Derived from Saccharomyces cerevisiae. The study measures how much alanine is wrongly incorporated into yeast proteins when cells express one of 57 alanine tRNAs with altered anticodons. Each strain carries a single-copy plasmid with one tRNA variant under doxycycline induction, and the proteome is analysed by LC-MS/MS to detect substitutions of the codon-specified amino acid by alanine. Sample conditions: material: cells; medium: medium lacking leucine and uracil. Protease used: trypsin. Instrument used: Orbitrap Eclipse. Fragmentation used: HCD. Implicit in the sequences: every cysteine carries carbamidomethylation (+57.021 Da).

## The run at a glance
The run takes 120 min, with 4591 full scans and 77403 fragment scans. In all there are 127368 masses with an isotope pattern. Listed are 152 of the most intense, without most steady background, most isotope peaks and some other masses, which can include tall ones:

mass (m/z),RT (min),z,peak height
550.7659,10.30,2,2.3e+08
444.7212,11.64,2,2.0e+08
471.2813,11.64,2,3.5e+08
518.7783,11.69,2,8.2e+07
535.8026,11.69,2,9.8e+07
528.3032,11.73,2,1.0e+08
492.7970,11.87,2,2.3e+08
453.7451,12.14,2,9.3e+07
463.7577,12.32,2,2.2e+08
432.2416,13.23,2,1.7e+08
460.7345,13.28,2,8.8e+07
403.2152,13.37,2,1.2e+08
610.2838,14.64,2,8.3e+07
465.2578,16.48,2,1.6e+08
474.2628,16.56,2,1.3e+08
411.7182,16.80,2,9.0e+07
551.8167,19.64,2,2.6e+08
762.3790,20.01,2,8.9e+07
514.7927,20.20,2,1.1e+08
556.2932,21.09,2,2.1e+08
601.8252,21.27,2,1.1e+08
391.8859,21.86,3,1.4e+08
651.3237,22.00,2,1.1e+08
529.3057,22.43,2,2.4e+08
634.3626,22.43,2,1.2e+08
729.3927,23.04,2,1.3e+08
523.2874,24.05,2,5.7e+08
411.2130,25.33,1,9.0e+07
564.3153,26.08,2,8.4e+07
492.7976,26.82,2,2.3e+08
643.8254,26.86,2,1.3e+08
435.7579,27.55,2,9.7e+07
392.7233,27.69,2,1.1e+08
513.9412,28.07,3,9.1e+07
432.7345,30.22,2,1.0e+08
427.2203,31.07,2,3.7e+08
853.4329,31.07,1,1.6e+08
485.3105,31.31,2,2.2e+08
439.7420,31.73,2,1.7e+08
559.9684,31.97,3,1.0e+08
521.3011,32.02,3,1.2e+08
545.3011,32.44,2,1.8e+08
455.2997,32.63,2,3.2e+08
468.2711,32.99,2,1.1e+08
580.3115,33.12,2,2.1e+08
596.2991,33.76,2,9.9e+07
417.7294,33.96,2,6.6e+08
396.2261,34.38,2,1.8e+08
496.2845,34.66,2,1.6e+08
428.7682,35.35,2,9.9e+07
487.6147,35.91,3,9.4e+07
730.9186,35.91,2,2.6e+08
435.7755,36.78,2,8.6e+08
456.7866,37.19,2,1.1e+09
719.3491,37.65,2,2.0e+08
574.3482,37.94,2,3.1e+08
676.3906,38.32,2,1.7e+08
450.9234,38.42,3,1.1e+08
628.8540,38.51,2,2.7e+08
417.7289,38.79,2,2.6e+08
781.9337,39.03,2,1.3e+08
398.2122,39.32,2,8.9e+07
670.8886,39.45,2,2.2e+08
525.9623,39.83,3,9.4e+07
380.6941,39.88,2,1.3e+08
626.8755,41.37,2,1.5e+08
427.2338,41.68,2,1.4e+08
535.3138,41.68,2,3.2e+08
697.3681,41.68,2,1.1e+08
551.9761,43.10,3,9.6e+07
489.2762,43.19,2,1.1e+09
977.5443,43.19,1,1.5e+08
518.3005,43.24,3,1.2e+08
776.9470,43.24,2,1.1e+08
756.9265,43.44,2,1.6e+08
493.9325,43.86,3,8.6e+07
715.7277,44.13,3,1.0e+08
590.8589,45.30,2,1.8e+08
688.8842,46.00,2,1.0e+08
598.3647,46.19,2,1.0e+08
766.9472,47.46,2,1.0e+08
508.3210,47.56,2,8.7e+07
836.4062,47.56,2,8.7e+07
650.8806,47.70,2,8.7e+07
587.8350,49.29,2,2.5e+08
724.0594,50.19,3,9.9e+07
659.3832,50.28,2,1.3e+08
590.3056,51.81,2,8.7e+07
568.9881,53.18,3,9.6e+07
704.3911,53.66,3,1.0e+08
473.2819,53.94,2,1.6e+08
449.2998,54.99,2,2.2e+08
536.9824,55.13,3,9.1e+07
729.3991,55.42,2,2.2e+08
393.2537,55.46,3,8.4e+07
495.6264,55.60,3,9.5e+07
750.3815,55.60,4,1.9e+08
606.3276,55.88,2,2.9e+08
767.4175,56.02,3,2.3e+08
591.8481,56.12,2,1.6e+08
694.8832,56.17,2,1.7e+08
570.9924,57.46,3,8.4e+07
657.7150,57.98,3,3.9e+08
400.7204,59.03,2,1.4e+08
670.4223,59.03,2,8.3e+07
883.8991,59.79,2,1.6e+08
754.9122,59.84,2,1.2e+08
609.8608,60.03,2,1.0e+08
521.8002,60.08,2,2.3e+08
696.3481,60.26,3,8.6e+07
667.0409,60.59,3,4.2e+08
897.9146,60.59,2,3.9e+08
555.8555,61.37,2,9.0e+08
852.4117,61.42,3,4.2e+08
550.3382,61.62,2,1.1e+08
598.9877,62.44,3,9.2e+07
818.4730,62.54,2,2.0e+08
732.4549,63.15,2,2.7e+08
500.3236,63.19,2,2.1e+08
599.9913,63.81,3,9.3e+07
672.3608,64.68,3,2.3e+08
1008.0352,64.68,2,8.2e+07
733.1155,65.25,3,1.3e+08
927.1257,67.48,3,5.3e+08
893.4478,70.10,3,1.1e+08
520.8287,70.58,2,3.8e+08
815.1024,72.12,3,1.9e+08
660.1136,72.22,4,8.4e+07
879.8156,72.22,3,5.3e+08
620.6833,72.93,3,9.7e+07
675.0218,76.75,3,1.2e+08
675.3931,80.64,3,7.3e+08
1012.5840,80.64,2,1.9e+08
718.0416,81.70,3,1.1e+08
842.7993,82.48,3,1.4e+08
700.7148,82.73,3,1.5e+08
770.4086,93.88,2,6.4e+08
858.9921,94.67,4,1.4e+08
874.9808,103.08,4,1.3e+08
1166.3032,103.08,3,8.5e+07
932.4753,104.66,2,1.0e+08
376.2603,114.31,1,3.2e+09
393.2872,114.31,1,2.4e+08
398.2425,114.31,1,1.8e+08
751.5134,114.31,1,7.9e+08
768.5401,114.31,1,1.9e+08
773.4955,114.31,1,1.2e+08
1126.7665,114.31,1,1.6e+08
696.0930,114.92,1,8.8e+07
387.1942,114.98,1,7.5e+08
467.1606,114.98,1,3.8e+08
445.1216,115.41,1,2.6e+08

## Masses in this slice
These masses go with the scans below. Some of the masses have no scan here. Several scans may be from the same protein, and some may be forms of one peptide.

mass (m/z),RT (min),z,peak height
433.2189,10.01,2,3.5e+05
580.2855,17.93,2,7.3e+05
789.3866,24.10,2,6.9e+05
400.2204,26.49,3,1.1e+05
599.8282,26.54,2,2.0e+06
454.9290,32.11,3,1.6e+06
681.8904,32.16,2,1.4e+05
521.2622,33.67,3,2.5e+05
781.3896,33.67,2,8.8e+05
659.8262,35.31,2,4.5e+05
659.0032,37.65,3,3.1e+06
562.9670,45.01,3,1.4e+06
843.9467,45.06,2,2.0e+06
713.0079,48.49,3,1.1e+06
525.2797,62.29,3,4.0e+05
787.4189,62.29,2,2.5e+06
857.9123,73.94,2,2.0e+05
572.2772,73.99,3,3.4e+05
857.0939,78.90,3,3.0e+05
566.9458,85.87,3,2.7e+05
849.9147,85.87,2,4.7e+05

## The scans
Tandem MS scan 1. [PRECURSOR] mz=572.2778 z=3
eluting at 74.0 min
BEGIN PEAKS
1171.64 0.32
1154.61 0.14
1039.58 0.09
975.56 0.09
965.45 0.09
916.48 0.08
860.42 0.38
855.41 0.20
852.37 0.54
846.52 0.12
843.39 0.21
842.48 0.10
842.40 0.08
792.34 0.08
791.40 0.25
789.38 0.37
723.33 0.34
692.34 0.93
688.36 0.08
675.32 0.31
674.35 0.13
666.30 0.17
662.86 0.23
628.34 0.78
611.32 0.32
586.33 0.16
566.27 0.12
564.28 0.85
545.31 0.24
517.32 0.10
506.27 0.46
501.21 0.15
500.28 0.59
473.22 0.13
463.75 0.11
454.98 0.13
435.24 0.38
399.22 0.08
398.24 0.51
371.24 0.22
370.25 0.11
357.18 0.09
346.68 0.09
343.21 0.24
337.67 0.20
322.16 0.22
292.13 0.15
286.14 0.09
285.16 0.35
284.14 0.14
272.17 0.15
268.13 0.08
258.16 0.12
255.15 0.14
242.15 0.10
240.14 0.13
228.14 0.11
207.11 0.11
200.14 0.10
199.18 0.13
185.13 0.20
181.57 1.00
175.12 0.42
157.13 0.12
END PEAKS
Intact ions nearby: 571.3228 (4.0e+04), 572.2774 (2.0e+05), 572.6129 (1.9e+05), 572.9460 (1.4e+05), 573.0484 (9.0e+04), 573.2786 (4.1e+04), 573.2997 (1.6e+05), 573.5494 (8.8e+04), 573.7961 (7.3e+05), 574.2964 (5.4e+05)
Assigned peaks:
| m/z | ion |
|---|---|
| 692.34 | y5 |
| 564.28 | y4 |
| 628.34 | y5-64 |
| 500.28 | y4-64 |
| 398.24 | b3 |
| 175.12 | y1 |
| 860.42 | b7 |
| 435.24 | y3 |
| 789.38 | b6 |
| 285.16 | b2 |
| 675.32 | y5-17 |
| 791.40 | y6-64 |
| 545.31 | b4 |
| 322.16 | y2 |
| 371.24 | y3-64 |
| 843.39 | b7-17 |
| 337.67 | y5-18^2+ |
| 855.41 | y6 |
| 292.13 | int. YQ |
| 674.35 | b5 |
| 258.16 | y2-64 |
| 566.27 | p-18^3+ |
| 370.25 | a3 |
| 228.14 | int. NI |
| 517.32 | a4 |
| 200.14 | int. NI-28 |
| 346.68 | y5^2+ |
| 268.13 | b2-17 |
| 842.40 | b7-18 |
Proposed sequence: K[Acetyl]NIFEDAYQEIM[Oxidation]R
Match confidence: probable, 95%
Runners-up: n/a

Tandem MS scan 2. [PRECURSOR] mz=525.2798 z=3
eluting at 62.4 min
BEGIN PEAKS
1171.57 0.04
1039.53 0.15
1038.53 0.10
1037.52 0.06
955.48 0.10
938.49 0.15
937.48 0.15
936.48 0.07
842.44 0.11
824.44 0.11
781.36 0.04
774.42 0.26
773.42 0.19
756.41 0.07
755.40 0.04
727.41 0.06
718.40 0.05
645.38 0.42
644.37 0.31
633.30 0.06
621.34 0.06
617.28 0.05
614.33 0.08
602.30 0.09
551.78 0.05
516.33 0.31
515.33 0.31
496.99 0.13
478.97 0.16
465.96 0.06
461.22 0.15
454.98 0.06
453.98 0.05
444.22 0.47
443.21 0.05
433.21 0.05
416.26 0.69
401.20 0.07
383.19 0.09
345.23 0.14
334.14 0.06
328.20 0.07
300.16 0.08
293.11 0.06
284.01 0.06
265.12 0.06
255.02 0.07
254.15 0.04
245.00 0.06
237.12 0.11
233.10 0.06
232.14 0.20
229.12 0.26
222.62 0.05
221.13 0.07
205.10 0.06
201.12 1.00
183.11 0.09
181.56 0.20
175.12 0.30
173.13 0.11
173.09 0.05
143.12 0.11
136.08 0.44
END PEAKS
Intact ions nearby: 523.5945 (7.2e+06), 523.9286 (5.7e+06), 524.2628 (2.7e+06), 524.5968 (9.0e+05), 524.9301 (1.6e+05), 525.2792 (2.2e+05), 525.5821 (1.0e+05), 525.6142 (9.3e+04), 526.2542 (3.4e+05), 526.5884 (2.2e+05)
Assigned peaks:
| m/z | ion |
|---|---|
| 444.22 | y4 |
| 175.12 | y1 |
| 232.14 | y2 |
| 842.44 | y7 |
| 143.12 | imm. K(ac) |
| 614.33 | y5 |
| 334.14 | b3 |
| 205.10 | b2 |
| 727.41 | y6 |
| 433.21 | b4 |
| 222.62 | y4^2+ |
Proposed sequence: FGEVVTVDLK[Acetyl]PDGR
Match confidence: secure, 99%
Runners-up: n/a

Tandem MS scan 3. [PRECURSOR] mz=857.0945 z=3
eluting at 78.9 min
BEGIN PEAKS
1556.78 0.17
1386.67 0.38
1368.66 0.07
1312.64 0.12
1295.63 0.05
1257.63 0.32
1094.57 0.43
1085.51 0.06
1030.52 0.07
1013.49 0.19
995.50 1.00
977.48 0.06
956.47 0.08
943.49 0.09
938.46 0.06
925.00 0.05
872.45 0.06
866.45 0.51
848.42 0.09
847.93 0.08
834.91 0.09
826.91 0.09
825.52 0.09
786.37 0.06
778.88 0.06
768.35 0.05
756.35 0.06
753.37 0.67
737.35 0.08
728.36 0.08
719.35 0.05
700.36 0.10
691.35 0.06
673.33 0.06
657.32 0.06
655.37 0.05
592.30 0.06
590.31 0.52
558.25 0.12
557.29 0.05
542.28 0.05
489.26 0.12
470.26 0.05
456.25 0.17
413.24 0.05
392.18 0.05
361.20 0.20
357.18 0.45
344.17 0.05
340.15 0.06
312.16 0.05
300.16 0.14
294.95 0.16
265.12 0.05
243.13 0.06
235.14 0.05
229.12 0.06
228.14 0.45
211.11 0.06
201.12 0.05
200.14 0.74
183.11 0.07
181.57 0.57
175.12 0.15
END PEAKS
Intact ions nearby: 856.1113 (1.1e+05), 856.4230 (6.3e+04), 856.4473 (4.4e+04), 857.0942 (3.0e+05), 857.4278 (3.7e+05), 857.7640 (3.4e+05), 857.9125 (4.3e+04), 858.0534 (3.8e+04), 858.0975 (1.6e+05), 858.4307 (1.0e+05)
Assigned peaks:
| m/z | ion |
|---|---|
| 995.50 | y7 |
| 200.14 | a2 |
| 753.37 | y5 |
| 590.31 | y4 |
| 866.45 | y6 |
| 357.18 | b3 |
| 228.14 | b2 |
| 1094.57 | y8 |
| 1386.67 | y10 |
| 1257.63 | y9 |
| 361.20 | y2 |
| 1013.49 | b9 |
| 1556.78 | y11 |
| 456.25 | b4 |
| 175.12 | y1 |
| 300.16 | int. K[Acetyl]E |
| 489.26 | y3 |
| 1312.64 | b11 |
| 1368.66 | y10-18 |
| 183.11 | int. VT-18 |
| 977.48 | y7-18 |
| 592.30 | b10^2+ |
| 229.12 | int. EV |
| 243.13 | int. IE |
| 340.15 | b3-17 |
| 211.11 | b2-17 |
| 470.26 | int. K[Acetyl]K[Acetyl]E |
| 201.12 | int. VT |
| 344.17 | y2-17 |
| 392.18 | int. EYV |
| 265.12 | int. YT |
| 557.29 | b5 |
Proposed sequence: NIEVTDGNK[Acetyl]K[Acetyl]EYVELYTQWR
Match confidence: probable, 90%
Runners-up: n/a

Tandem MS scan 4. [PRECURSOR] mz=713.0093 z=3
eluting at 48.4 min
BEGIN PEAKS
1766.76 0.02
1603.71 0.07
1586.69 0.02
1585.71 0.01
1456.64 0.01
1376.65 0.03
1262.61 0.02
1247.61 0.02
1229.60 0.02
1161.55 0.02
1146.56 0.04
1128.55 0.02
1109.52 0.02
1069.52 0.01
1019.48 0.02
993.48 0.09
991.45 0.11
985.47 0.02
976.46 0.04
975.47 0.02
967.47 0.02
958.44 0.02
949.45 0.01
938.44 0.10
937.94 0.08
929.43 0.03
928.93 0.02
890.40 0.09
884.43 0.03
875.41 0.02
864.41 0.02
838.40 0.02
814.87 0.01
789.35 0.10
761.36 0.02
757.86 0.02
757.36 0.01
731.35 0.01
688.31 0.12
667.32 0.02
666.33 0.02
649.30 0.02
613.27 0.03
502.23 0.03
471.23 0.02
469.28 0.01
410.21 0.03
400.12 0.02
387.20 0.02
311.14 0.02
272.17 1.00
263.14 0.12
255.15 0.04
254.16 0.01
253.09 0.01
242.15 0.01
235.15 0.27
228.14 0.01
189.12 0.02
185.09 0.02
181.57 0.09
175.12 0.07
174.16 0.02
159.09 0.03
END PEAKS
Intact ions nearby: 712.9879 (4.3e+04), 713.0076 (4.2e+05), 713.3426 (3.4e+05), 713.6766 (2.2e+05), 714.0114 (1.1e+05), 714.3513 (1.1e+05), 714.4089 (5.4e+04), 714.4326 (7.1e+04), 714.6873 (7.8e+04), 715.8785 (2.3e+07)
Assigned peaks:
| m/z | ion |
|---|---|
| 272.17 | y2 |
| 235.15 | a2 |
| 263.14 | b2 |
| 688.31 | y5 |
| 991.45 | y8 |
| 938.44 | y15^2+ iso1 |
| 789.35 | y6 |
| 890.40 | y7 |
| 937.94 | y15^2+ |
| 175.12 | y1 |
| 1146.56 | b9 |
| 976.46 | b8 |
| 255.15 | y2-17 |
| 929.43 | y15-17^2+ |
| 159.09 | imm. W |
| 502.23 | y4 |
| 410.21 | b3 |
| 1376.65 | y11 |
| 875.41 | b7 |
| 1247.61 | b10 |
| 387.20 | y3 |
| 1262.61 | y10 |
| 928.93 | y15-18^2+ |
| 757.86 | y12^2+ iso1 |
| 1161.55 | y9 |
| 761.36 | b6 |
| 1229.60 | b10-18 |
| 1128.55 | b9-18 |
| 958.44 | b8-18 |
| 1019.48 | y16^2+ |
| 864.41 | y14^2+ |
| 311.14 | int. YF |
| 254.16 | y2-18 |
| 814.87 | y13^2+ |
| 253.09 | int. DH |
| 757.36 | y12^2+ |
Proposed sequence: VYFVDHNTK[Acetyl]TTTWDDPR
Match confidence: secure, 99%
Runners-up: n/a

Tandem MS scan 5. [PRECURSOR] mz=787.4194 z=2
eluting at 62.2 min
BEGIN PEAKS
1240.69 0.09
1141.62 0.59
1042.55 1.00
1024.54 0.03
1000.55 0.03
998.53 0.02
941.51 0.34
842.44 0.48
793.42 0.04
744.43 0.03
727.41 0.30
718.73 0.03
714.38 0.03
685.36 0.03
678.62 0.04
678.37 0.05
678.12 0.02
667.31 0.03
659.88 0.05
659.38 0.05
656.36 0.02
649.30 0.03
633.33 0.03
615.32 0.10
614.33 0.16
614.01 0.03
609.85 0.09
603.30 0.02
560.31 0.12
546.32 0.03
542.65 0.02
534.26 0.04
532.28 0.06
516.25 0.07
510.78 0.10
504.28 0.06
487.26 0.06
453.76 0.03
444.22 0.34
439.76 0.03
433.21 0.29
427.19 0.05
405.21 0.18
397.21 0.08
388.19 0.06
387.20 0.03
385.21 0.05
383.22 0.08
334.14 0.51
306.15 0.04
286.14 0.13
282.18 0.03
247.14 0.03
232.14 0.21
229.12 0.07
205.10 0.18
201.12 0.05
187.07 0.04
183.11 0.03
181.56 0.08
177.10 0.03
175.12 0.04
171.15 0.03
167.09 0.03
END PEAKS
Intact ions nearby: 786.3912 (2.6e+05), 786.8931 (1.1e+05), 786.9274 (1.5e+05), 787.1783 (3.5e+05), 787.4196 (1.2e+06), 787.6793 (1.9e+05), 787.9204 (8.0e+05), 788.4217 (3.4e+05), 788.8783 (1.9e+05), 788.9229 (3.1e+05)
The same neutral mass as scan 2, in a different charge state and at about the same time. Shared peaks include that scan's b3, b4, y1, y2, y4, y5, y6 and y7.
Assigned peaks:
| m/z | ion |
|---|---|
| 1042.55 | y9 |
| 1141.62 | y10 |
| 334.14 | b3 |
| 842.44 | y7 |
| 444.22 | y4 |
| 941.51 | y8 |
| 727.41 | y6 |
| 433.21 | b4 |
| 232.14 | y2 |
| 405.21 | a4 |
| 205.10 | b2 |
| 614.33 | y5 |
| 286.14 | int. GEV |
| 615.32 | b6-18 |
| 1240.69 | y11 |
| 229.12 | int. EV |
| 504.28 | a5 |
| 532.28 | b5 |
| 201.12 | int. VT |
| 427.19 | y4-17 |
| 385.21 | int. GEVV |
| 306.15 | a3 |
| 175.12 | y1 |
| 187.07 | int. GE |
| 633.33 | b6 |
| 714.38 | b7-18 |
| 177.10 | a2 |
| 1024.54 | y9-18 |
| 183.11 | int. VT-18 |
Proposed sequence: FGEVVTVDLK[Acetyl]PDGR
Match confidence: secure, 99%
Runners-up: n/a

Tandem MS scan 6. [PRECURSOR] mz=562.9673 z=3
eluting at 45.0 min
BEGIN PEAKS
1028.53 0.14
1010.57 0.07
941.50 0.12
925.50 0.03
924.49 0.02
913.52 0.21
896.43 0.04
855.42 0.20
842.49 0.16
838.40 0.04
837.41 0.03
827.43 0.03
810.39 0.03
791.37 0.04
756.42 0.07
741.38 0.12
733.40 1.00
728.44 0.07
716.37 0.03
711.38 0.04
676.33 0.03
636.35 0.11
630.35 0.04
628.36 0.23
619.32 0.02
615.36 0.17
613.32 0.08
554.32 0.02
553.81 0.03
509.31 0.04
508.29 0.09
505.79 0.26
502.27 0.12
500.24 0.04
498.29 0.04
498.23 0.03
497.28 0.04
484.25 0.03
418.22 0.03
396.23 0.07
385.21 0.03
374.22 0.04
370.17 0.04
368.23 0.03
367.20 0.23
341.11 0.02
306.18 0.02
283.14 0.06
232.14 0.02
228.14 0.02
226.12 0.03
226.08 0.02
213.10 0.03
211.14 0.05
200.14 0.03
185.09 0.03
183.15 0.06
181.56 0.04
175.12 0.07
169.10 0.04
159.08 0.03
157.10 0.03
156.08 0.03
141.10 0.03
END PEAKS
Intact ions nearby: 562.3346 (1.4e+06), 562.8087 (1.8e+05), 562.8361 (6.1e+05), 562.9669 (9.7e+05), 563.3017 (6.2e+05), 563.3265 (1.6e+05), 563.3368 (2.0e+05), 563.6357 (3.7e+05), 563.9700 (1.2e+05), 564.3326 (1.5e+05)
Assigned peaks:
| m/z | ion |
|---|---|
| 733.40 | y5 |
| 367.20 | y5^2+ |
| 855.42 | b8 |
| 741.38 | b7 |
| 636.35 | y4 |
| 508.29 | y3 |
| 613.32 | b6 |
| 175.12 | y1 |
| 183.15 | a2 |
| 211.14 | b2 |
| 838.40 | b8-17 |
| 500.24 | int. PSSLD |
| 498.29 | b5 |
| 185.09 | int. PS |
| 157.10 | int. PS-28 |
| 385.21 | b4 |
| 827.43 | a8 |
| 716.37 | y5-17 |
| 226.12 | int. PQ |
| 837.41 | b8-18 |
| 619.32 | y4-17 |
Proposed sequence: LPSSLDQNVPQYK[Acetyl]R
Match confidence: secure, 99%
Runners-up: n/a

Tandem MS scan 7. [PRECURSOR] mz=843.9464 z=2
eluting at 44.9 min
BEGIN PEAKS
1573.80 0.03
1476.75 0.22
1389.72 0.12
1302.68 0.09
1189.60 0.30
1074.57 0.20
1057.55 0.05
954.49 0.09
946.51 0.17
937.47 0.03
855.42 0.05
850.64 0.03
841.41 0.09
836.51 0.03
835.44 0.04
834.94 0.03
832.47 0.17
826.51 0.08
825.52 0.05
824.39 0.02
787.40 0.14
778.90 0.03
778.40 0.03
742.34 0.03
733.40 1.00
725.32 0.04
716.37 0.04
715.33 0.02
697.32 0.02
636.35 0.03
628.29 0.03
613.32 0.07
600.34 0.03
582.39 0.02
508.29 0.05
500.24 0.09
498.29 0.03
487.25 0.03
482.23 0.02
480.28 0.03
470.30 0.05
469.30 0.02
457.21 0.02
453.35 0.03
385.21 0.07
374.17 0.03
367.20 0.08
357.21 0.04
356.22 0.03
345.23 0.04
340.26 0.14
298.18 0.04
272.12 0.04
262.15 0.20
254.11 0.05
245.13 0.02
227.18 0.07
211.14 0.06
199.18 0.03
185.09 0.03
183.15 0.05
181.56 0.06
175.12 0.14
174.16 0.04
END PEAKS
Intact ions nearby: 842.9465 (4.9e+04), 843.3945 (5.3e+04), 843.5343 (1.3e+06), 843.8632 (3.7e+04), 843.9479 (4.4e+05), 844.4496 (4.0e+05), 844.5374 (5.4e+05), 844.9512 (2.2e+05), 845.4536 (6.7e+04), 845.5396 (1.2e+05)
The same neutral mass as scan 6, in a different charge state and at about the same time. The peaks in common include that scan's b4, b5, b6, b8, y1, y3, y4 and y5.
Assigned peaks:
| m/z | ion |
|---|---|
| 733.40 | y5 |
| 1189.60 | y9 |
| 1476.75 | y12 |
| 1074.57 | y8 |
| 946.51 | y7 |
| 832.47 | y6 |
| 175.12 | y1 |
| 787.40 | y13^2+ |
| 1389.72 | y11 |
| 1302.68 | y10 |
| 500.24 | int. PSSLD |
| 954.49 | b9 |
| 367.20 | b4-18 |
| 385.21 | b4 |
| 613.32 | b6 |
| 211.14 | b2 |
| 508.29 | y3 |
| 183.15 | a2 |
| 470.30 | a5 |
| 254.11 | int. PSS-18 |
| 1057.55 | y8-17 |
| 855.42 | b8 |
| 716.37 | y5-17 |
| 345.23 | y2 |
| 298.18 | b3 |
| 835.44 | p-17^2+ |
| 272.12 | int. PSS |
| 357.21 | a4 |
| 628.29 | int. PSSLDQ |
| 937.47 | b9-17 |
| 778.90 | y13-17^2+ |
| 185.09 | int. PS |
| 480.28 | b5-18 |
| 1573.80 | y13 |
| 498.29 | b5 |
| 636.35 | y4 |
| 834.94 | p-18^2+ |
| 778.40 | y13-18^2+ |
| 457.21 | int. DQNV |
Proposed sequence: LPSSLDQNVPQYK[Acetyl]R
Match confidence: secure, 99%
Runners-up: n/a

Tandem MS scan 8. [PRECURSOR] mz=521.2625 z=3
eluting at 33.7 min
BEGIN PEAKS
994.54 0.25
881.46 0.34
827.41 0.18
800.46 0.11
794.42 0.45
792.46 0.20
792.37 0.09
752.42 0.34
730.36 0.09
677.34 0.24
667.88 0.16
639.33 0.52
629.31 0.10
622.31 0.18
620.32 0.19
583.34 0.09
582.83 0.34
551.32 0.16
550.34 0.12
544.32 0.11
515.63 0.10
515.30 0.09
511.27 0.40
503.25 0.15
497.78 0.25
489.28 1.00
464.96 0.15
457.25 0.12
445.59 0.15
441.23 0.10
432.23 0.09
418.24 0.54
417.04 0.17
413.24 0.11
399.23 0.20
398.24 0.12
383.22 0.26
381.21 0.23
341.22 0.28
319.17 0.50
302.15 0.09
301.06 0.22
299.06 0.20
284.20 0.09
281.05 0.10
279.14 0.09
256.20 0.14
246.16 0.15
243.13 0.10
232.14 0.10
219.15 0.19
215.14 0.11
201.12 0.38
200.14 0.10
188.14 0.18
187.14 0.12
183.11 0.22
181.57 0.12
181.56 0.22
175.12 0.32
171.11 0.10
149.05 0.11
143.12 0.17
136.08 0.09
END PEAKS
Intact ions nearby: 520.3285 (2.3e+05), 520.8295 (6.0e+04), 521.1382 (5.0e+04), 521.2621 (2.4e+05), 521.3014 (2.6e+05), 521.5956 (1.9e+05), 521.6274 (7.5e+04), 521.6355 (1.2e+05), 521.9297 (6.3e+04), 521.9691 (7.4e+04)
Assigned peaks:
| m/z | ion |
|---|---|
| 489.28 | y5 |
| 418.24 | y4 |
| 639.33 | b5-17 |
| 319.17 | y3 |
| 201.12 | a2 |
| 175.12 | y1 |
| 677.34 | y7 |
| 381.21 | b3-18 |
| 399.23 | b3 |
| 620.32 | y6 |
| 622.31 | b11^2+ |
| 143.12 | imm. K(ac) |
| 551.32 | b4-18 |
| 232.14 | y2 |
| 302.15 | y3-17 |
| 792.37 | y8 |
Proposed sequence: DLK[Acetyl]K[Acetyl]SNDGMAVSGR
Match confidence: probable, 90%
Runners-up: n/a

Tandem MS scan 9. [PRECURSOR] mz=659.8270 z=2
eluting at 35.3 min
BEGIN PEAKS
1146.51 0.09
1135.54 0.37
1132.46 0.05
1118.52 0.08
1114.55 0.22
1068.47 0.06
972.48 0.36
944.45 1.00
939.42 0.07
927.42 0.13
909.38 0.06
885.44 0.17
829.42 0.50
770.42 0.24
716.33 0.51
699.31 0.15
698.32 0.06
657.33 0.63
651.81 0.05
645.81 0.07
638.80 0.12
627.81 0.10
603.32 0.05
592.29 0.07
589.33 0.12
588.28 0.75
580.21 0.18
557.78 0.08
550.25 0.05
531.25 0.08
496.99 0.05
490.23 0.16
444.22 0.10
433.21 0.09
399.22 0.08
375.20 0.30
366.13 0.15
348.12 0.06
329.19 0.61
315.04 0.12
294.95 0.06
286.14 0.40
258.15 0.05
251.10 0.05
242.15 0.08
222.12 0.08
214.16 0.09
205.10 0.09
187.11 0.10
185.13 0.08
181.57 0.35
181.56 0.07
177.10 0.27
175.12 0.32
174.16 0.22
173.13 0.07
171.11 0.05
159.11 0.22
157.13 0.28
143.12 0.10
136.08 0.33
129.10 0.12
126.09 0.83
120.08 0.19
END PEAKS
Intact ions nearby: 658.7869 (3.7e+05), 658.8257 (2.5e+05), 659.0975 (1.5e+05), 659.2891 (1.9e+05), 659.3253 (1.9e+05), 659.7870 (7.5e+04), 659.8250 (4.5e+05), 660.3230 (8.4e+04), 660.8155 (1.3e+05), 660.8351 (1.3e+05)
Assigned peaks:
| m/z | ion |
|---|---|
| 944.45 | y9 |
| 126.09 | imm. K(ac)-17 |
| 588.28 | y6 |
| 329.19 | y3 |
| 716.33 | y7 |
| 829.42 | y8 |
| 286.14 | int. K[Acetyl]D |
| 175.12 | y1 |
| 375.20 | b3 |
| 177.10 | a2 |
| 1114.55 | y10 |
| 120.08 | imm. F |
| 490.23 | b4 |
| 699.31 | y7-17 |
| 927.42 | y9-17 |
| 143.12 | imm. K(ac) |
| 444.22 | y4 |
| 205.10 | b2 |
| 433.21 | int. FK[Acetyl]D |
| 214.16 | int. LQ-28 |
| 399.22 | int. K[Acetyl]DL |
| 531.25 | y5 |
| 242.15 | int. LQ |
| 557.78 | y10^2+ |
| 698.32 | y7-18 |
| 258.15 | int. K[Acetyl]D-28 |
| 603.32 | b5 |
Proposed sequence: GFK[Acetyl]DLQGSDGPR
Match confidence: secure, 99%
Runners-up: n/a

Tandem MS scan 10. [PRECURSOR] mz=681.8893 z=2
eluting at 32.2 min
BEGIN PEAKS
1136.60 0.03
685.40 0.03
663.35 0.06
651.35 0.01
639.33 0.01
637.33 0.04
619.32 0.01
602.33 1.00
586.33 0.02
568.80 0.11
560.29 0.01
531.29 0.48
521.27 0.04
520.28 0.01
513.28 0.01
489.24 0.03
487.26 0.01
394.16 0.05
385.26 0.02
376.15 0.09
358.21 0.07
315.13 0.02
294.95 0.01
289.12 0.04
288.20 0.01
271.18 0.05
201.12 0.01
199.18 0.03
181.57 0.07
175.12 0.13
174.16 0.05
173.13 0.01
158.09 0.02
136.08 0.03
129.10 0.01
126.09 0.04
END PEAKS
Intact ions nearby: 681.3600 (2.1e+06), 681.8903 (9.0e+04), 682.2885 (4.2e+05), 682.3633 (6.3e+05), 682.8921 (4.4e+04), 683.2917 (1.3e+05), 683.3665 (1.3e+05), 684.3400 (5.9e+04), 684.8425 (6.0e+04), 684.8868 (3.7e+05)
Assigned peaks:
| m/z | ion |
|---|---|
| 175.12 | y1 |
| 568.80 | y9^2+ |
| 126.09 | imm. K(ac)-17 |
| 1136.60 | y9 |
| 199.18 | a2 |
| 158.09 | y1-17 |
| 520.28 | y8^2+ |
| 560.29 | y9-17^2+ |
Proposed sequence: ILPGQCHIK[Acetyl]VR
Match confidence: probable, 90%
Runners-up: n/a

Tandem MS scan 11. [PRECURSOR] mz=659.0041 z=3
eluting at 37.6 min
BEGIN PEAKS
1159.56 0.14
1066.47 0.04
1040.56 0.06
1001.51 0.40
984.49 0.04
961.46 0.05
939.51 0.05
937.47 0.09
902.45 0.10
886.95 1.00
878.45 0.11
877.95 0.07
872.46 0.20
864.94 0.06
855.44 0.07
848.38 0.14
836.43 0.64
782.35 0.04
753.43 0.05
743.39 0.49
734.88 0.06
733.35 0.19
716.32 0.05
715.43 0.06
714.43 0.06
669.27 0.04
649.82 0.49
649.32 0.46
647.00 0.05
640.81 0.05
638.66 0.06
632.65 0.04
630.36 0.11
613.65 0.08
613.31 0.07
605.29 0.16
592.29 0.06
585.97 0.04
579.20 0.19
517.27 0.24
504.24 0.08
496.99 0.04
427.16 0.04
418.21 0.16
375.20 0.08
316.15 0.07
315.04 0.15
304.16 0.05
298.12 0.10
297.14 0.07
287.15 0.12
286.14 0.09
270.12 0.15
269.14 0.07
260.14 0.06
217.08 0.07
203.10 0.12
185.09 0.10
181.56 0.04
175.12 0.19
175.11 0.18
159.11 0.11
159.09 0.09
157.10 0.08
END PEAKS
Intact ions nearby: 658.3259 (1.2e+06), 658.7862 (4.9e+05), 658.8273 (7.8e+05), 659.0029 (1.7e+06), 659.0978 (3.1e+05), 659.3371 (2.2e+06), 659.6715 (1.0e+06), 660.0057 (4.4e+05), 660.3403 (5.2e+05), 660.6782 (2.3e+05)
Assigned peaks:
| m/z | ion |
|---|---|
| 886.95 | y14^2+ |
| 836.43 | b14^2+ |
| 743.39 | y12^2+ |
| 649.82 | y11-17^2+ |
| 733.35 | y6 |
| 175.12 | y1 |
| 175.11 | a2 |
| 605.29 | y5 |
| 1159.56 | y10 |
| 848.38 | y7 |
| 203.10 | b2 |
| 878.45 | y14-17^2+ |
| 185.09 | b2-18 |
| 159.09 | imm. W |
| 937.47 | y15^2+ |
| 286.14 | b3-18 |
| 504.24 | y4 |
| 375.20 | y3 |
| 877.95 | y14-18^2+ |
| 613.31 | b10-17^2+ |
| 734.88 | y12-17^2+ |
| 716.32 | y6-17 |
| 961.46 | y8 |
| 304.16 | y2 |
Proposed sequence: TTTWK[Acetyl]RPTLDQTEAER
Match confidence: secure, 99%
Runners-up: n/a

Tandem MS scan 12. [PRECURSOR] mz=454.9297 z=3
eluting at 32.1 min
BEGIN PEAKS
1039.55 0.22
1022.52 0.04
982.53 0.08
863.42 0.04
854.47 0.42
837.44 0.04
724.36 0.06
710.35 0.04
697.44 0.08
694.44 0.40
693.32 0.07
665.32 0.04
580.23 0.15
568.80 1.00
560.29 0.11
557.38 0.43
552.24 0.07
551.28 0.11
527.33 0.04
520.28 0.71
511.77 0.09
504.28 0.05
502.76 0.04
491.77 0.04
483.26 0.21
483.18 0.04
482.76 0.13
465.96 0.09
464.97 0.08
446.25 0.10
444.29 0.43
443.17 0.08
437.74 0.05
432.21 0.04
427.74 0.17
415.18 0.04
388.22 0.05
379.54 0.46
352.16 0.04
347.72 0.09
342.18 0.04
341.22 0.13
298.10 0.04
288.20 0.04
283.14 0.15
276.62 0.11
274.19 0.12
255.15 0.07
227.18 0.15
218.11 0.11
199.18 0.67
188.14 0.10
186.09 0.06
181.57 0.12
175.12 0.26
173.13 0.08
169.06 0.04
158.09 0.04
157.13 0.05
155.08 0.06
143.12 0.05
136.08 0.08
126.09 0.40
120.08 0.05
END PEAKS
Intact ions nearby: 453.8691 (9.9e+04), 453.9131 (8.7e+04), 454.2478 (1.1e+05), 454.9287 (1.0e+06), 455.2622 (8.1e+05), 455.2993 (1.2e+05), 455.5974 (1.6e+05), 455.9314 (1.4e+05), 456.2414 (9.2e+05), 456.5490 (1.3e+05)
Same neutral mass as scan 10, in a different charge state and at about the same time. Recurring here: scan 10's y1, y8^2+ and y9^2+.
Assigned peaks:
| m/z | ion |
|---|---|
| 568.80 | y9^2+ |
| 520.28 | y8^2+ |
| 199.18 | a2 |
| 379.54 | y9^3+ |
| 444.29 | y3 |
| 557.38 | y4 |
| 854.47 | y6 |
| 694.44 | y5 |
| 126.09 | imm. K(ac)-17 |
| 175.12 | y1 |
| 1039.55 | y8 |
| 483.26 | y7-17^2+ |
| 427.74 | y6^2+ |
| 227.18 | b2 |
| 580.23 | int. PGQCH |
| 283.14 | int. PGQ |
| 274.19 | y2 |
| 560.29 | y9-17^2+ |
| 347.72 | y5^2+ |
| 511.77 | y8-17^2+ |
| 982.53 | y7 |
| 443.17 | int. PGQC |
| 693.32 | int. PGQCHI |
| 155.08 | int. PG |
| 186.09 | int. GQ |
| 143.12 | imm. K(ac) |
| 491.77 | y7^2+ |
| 158.09 | y1-17 |
| 837.44 | y6-17 |
| 1022.52 | y8-17 |
| 483.18 | int. GQCH |
| 298.10 | int. CH |
Proposed sequence: ILPGQCHIK[Acetyl]VR
Match confidence: secure, 99%
Runners-up: n/a

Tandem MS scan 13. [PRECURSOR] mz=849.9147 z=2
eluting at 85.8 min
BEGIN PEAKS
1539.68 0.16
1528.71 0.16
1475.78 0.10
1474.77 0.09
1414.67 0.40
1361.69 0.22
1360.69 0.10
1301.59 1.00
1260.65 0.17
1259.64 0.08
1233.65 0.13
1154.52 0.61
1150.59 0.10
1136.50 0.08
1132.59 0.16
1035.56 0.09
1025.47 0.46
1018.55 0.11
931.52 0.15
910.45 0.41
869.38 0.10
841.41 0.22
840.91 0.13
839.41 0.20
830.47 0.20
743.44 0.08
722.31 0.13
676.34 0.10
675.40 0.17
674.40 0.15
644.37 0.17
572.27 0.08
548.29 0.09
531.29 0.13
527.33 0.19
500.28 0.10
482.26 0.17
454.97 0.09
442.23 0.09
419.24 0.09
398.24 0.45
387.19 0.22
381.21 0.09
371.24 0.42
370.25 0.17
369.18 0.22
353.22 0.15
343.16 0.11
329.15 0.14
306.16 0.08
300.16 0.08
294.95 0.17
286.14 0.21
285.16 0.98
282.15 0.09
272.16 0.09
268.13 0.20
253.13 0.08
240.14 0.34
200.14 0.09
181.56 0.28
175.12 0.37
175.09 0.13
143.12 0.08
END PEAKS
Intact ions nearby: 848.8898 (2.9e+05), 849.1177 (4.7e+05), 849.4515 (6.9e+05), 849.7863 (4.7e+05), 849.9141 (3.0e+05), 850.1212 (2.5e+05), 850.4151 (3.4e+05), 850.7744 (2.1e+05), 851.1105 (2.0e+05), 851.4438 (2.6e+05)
Against scan 1, the neutral mass is about 16.00 Da lighter. The peaks in common include that scan's b2, b3 and y1. Shifted by that mass: scan 1's y2 to 306.16, y3 to 419.24, y4 to 548.29, y5 to 676.34, y6 to 839.41.
Assigned peaks:
| m/z | ion |
|---|---|
| 1301.59 | y10 |
| 285.16 | b2 |
| 1154.52 | y9 |
| 1025.47 | y8 |
| 398.24 | b3 |
| 910.45 | y7 |
| 1414.67 | y11 |
| 175.12 | y1 |
| 841.41 | p-18^2+ iso1 |
| 268.13 | b2-17 |
| 839.41 | y6 |
| 370.25 | a3 |
| 1528.71 | y12 |
| 840.91 | p-18^2+ |
| 676.34 | y5 |
| 419.24 | y3 |
| 381.21 | b3-17 |
| 548.29 | y4 |
| 143.12 | a1 |
| 1136.50 | y9-18 |
| 306.16 | y2 |
Proposed sequence: K[Acetyl]NIFEDAYQEIMR
Match confidence: secure, 99%
Runners-up: n/a

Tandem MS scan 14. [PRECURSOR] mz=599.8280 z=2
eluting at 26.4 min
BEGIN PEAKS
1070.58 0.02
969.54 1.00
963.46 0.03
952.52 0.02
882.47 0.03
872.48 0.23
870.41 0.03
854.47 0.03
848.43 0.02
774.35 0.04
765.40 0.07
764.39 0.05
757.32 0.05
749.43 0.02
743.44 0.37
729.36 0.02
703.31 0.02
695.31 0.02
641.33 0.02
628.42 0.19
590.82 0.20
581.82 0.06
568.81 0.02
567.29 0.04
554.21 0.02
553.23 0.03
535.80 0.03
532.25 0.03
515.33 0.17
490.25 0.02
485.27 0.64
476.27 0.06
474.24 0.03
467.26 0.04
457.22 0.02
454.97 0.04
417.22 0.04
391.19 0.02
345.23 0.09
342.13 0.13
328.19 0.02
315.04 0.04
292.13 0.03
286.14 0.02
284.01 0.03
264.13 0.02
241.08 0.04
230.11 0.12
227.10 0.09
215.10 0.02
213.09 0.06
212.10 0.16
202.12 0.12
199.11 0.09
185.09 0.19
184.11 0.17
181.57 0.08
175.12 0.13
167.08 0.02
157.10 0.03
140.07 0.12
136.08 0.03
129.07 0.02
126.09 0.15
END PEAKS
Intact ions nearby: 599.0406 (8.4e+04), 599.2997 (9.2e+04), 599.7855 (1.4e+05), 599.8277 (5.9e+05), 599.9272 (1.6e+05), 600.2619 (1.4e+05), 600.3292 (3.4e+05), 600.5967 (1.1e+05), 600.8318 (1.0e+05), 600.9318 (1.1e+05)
Assigned peaks:
| m/z | ion |
|---|---|
| 969.54 | y7 |
| 485.27 | y7^2+ |
| 743.44 | y5 |
| 872.48 | y6 |
| 590.82 | p-18^2+ |
| 628.42 | y4 |
| 515.33 | y3 |
| 212.10 | b2-18 |
| 126.09 | imm. K(ac)-17 |
| 342.13 | int. PED |
| 175.12 | y1 |
| 202.12 | a2 |
| 230.11 | b2 |
| 227.10 | int. PE |
| 345.23 | y2 |
| 199.11 | int. TP |
| 476.27 | y7-18^2+ |
| 213.09 | b2-17 |
| 854.47 | y6-18 |
| 553.23 | b5-18 |
| 535.80 | y8^2+ |
| 554.21 | b5-17 |
| 952.52 | y7-17 |
| 1070.58 | y8 |
Proposed sequence: QTPEDLK[Acetyl]K[Acetyl]R
Match confidence: probable, 90%
Runners-up: n/a

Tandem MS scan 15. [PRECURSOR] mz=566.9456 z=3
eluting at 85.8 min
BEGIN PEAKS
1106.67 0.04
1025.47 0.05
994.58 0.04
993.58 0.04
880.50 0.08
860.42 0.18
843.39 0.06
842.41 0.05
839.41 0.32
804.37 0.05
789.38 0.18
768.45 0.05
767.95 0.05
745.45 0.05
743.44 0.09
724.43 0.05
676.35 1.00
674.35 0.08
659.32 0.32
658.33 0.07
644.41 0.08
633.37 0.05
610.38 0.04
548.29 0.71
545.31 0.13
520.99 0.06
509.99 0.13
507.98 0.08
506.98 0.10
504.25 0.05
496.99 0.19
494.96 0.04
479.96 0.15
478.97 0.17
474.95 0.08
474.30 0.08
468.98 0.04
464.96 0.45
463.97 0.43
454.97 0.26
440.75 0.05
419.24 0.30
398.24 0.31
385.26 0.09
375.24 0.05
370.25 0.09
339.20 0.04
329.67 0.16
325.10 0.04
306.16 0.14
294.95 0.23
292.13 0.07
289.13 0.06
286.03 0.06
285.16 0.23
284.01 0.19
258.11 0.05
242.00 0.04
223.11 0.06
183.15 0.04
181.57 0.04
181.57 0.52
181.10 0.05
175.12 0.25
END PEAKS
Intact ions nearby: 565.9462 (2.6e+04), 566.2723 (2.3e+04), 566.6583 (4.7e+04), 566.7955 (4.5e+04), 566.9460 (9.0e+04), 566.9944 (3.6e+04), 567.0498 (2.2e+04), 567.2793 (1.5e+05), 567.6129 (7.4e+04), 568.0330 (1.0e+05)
The same neutral mass as scan 13, in a different charge state and at about the same time. The peaks in common include scan 13's b3, y1, y2, y3, y4, y5, y6 and y8.
Assigned peaks:
| m/z | ion |
|---|---|
| 676.35 | y5 |
| 548.29 | y4 |
| 839.41 | y6 |
| 659.32 | y5-17 |
| 398.24 | b3 |
| 419.24 | y3 |
| 175.12 | y1 |
| 285.16 | b2 |
| 860.42 | b7 |
| 789.38 | b6 |
| 329.67 | y5-18^2+ |
| 306.16 | y2 |
| 545.31 | b4 |
| 370.25 | a3 |
| 674.35 | b5 |
| 658.33 | y5-18 |
| 292.13 | int. YQ |
| 843.39 | b7-17 |
| 289.13 | y2-17 |
| 842.41 | b7-18 |
| 504.25 | int. NIFE |
| 1025.47 | y8 |
| 258.11 | int. QE |
Proposed sequence: K[Acetyl]NIFEDAYQEIMR
Match confidence: secure, 98%
Runners-up: n/a

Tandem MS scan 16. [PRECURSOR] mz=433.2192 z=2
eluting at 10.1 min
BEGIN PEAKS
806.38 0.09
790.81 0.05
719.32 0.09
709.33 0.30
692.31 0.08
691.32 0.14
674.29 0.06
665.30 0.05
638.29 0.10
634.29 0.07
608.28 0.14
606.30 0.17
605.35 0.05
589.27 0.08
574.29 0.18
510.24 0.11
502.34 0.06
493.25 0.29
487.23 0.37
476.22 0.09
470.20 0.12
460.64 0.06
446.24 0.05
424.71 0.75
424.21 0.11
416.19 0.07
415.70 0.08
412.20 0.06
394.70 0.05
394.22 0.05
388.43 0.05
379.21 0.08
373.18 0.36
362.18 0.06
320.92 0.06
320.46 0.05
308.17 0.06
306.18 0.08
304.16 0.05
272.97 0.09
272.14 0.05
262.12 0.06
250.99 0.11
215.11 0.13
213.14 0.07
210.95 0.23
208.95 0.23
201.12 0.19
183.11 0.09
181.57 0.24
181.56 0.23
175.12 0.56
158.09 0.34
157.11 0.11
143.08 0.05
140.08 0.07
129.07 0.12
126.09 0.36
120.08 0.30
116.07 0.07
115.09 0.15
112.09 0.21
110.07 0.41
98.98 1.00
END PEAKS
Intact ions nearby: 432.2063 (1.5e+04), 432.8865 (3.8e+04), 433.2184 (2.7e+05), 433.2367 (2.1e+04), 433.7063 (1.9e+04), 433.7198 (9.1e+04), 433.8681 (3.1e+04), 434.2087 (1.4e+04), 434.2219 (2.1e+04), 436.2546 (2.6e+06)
Assigned peaks:
| m/z | ion |
|---|---|
| 424.71 | p-17^2+ |
| 175.12 | y1 |
| 487.23 | b4 |
| 373.18 | b3 |
| 158.09 | y1-17 |
| 709.33 | y6 |
| 120.08 | imm. F |
| 493.25 | y4 |
| 112.09 | imm. R-17 |
| 606.30 | a5 |
| 691.32 | b6 |
| 608.28 | y5 |
| 215.11 | y2-17 |
| 470.20 | b4-17 |
| 424.21 | p-18^2+ |
| 157.11 | y1-18 |
| 476.22 | y4-17 |
| 692.31 | y6-17 |
| 379.21 | y3 |
| 634.29 | b5 |
| 362.18 | y3-17 |
| 674.29 | b6-17 |
| 262.12 | int. NF |
Proposed sequence: RTDNFGR
Match confidence: secure, 99%
Runners-up: n/a

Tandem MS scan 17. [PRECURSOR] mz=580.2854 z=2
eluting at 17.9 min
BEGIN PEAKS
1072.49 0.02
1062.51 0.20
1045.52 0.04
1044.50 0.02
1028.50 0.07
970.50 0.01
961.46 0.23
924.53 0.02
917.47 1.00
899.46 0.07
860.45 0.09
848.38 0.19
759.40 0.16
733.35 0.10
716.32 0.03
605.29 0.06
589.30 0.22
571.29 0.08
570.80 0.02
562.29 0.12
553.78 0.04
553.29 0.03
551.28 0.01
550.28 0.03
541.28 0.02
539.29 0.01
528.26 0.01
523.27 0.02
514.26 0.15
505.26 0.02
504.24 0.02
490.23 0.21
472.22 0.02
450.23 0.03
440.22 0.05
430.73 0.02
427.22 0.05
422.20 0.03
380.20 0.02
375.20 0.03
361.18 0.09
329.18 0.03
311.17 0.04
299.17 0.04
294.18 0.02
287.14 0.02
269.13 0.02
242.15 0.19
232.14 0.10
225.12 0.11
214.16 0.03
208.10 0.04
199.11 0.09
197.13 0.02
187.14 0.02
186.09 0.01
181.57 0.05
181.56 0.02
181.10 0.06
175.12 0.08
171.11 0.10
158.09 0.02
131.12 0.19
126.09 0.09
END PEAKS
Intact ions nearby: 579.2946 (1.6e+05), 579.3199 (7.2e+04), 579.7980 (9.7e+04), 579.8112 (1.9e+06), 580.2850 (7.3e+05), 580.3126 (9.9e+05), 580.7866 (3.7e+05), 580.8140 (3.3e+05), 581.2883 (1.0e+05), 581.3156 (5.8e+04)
Against scan 11, this peptide measures about 815.43 Da lighter. Shared peaks include that scan's y1, y3, y4, y5, y6, y7 and y8.
Assigned peaks:
| m/z | ion |
|---|---|
| 961.46 | y8 |
| 1062.51 | y9 |
| 848.38 | y7 |
| 733.35 | y6 |
| 171.11 | a2 |
| 199.11 | b2 |
| 175.12 | y1 |
| 605.29 | y5 |
| 181.10 | b2-18 |
| 427.22 | b4 |
| 375.20 | y3 |
| 716.32 | y6-17 |
| 294.18 | b3-18 |
| 504.24 | y4 |
| 158.09 | y1-17 |
| 287.14 | y2-17 |
| 1044.50 | y9-18 |
Proposed sequence: PTLDQTEAER
Match confidence: secure, 99%
Runners-up: n/a

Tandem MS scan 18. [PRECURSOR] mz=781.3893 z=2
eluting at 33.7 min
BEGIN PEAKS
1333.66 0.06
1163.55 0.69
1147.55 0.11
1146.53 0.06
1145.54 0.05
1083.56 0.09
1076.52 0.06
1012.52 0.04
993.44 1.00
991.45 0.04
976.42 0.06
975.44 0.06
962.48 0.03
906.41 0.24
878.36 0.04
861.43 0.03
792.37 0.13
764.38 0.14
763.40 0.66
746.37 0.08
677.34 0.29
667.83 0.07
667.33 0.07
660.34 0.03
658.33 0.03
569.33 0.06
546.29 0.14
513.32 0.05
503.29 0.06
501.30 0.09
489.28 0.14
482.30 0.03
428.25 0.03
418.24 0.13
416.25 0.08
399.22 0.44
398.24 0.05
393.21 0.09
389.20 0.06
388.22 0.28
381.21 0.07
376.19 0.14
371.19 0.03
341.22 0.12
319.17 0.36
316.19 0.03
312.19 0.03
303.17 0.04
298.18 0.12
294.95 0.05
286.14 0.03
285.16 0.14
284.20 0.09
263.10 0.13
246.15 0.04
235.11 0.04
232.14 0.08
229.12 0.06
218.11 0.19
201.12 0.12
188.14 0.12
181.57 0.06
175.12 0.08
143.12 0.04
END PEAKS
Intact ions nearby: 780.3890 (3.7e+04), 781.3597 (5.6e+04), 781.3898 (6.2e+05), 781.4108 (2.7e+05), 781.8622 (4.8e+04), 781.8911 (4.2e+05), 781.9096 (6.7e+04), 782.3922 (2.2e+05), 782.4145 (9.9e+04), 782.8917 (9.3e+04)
The same neutral mass as scan 8, in a different charge state and at about the same time. The peaks in common include that scan's b3, y1, y2, y3, y4, y5, y7 and y8.
Assigned peaks:
| m/z | ion |
|---|---|
| 993.44 | y10 |
| 1163.55 | y11 |
| 399.22 | b3 |
| 319.17 | y3 |
| 677.34 | y7 |
| 906.41 | y9 |
| 489.28 | y5 |
| 418.24 | y4 |
| 792.37 | y8 |
| 341.22 | int. K[Acetyl]K[Acetyl] |
| 201.12 | a2 |
| 284.20 | int. LK[Acetyl] |
| 232.14 | y2 |
| 175.12 | y1 |
| 381.21 | b3-18 |
| 667.83 | y12^2+ iso1 |
| 667.33 | y12^2+ |
| 569.33 | b4 |
| 1146.53 | y11-17 |
| 1333.66 | y12 |
| 975.44 | y10-18 |
| 976.42 | y10-17 |
| 229.12 | b2 |
| 1145.54 | y11-18 |
| 143.12 | imm. K(ac) |
| 428.25 | int. K[Acetyl]K[Acetyl]S |
| 658.33 | y12-18^2+ |
Proposed sequence: DLK[Acetyl]K[Acetyl]SNDGMAVSGR
Match confidence: probable, 90%
Runners-up: n/a

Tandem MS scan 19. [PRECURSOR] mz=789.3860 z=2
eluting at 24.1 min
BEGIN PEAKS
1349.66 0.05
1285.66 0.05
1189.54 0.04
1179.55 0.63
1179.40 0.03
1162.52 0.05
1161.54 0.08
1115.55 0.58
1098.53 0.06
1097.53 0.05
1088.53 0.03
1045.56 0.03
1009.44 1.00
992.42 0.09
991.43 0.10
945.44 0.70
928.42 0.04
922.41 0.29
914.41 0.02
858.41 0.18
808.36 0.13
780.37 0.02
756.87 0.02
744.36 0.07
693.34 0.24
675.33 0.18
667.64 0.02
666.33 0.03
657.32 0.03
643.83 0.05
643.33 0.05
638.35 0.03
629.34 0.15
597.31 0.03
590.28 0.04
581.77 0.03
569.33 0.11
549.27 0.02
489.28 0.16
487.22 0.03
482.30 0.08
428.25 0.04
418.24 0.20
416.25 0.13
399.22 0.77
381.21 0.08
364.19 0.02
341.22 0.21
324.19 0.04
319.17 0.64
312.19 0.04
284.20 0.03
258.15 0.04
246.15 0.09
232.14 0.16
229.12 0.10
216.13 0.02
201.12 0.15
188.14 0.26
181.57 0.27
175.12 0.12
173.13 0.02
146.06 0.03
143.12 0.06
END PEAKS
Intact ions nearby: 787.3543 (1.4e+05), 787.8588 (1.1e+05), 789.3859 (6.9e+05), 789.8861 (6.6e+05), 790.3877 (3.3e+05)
Compared with scan 8, this peptide measures about 15.99 Da heavier. Shared peaks include that scan's b3, y1, y2, y3, y4 and y5. Shifted by that mass: that scan's y7 to 693.34, y8 to 808.36.
Assigned peaks:
| m/z | ion |
|---|---|
| 1009.44 | y10 |
| 399.22 | b3 |
| 945.44 | y10-64 |
| 319.17 | y3 |
| 1179.55 | y11 |
| 1115.55 | y11-64 |
| 922.41 | y9 |
| 693.34 | y7 |
| 341.22 | int. K[Acetyl]K[Acetyl] |
| 418.24 | y4 |
| 675.33 | y12^2+ |
| 858.41 | y9-64 |
| 232.14 | y2 |
| 489.28 | y5 |
| 201.12 | a2 |
| 629.34 | y7-64 |
| 808.36 | y8 |
| 175.12 | y1 |
| 569.33 | b4 |
| 991.43 | y10-18 |
| 229.12 | b2 |
| 992.42 | y10-17 |
| 381.21 | b3-18 |
| 1161.54 | y11-18 |
| 744.36 | y8-64 |
| 143.12 | imm. K(ac) |
| 1285.66 | y12-64 |
| 1349.66 | y12 |
| 643.83 | y12-64^2+ iso1 |
| 643.33 | y12-64^2+ |
| 1162.52 | y11-17 |
| 258.15 | int. K[Acetyl]S |
| 590.28 | y11^2+ |
| 428.25 | int. K[Acetyl]K[Acetyl]S |
| 487.22 | int. K[Acetyl]SND |
| 666.33 | y12-18^2+ |
| 284.20 | int. LK[Acetyl] |
| 638.35 | b5-18 |
Proposed sequence: DLK[Acetyl]K[Acetyl]SNDGM[Oxidation]AVSGR
Match confidence: probable, 90%
Runners-up: n/a

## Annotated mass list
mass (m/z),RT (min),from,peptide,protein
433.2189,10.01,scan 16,RTDNFGR,RSP5
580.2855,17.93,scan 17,PTLDQTEAER,RSP5
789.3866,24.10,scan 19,DLK[Acetyl]K[Acetyl]SNDGM[Oxidation]AVSGR,RSP5
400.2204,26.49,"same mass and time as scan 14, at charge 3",QTPEDLK[Acetyl]K[Acetyl]R,RSP5
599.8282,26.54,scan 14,QTPEDLK[Acetyl]K[Acetyl]R,RSP5
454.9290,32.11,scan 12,ILPGQCHIK[Acetyl]VR,RSP5
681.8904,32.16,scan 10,ILPGQCHIK[Acetyl]VR,RSP5
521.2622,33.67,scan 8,DLK[Acetyl]K[Acetyl]SNDGMAVSGR,RSP5
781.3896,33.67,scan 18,DLK[Acetyl]K[Acetyl]SNDGMAVSGR,RSP5
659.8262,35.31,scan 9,GFK[Acetyl]DLQGSDGPR,RSP5
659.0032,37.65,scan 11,TTTWK[Acetyl]RPTLDQTEAER,RSP5
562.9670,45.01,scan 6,LPSSLDQNVPQYK[Acetyl]R,RSP5
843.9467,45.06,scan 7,LPSSLDQNVPQYK[Acetyl]R,RSP5
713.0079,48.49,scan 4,VYFVDHNTK[Acetyl]TTTWDDPR,RSP5
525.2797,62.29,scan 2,FGEVVTVDLK[Acetyl]PDGR,RSP5
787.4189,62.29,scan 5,FGEVVTVDLK[Acetyl]PDGR,RSP5
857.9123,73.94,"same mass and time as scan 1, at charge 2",K[Acetyl]NIFEDAYQEIM[Oxidation]R,RSP5
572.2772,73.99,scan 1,K[Acetyl]NIFEDAYQEIM[Oxidation]R,RSP5
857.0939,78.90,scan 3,NIEVTDGNK[Acetyl]K[Acetyl]EYVELYTQWR,RSP5
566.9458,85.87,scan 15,K[Acetyl]NIFEDAYQEIMR,RSP5
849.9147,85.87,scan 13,K[Acetyl]NIFEDAYQEIMR,RSP5

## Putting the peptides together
- Scans 1, 2, 3, 4, 5, 6, 7, 8, 9, 10, 11, 12, 13, 14, 15, 16, 17, 18 and 19: 12 peptides of E3 ubiquitin-protein ligase RSP5 (RSP5, P39940). These scans cover residues 117-130, 238-244, 254-269, 403-433, 450-460, 462-483, 618-651 and 747-758 of its 809 residues.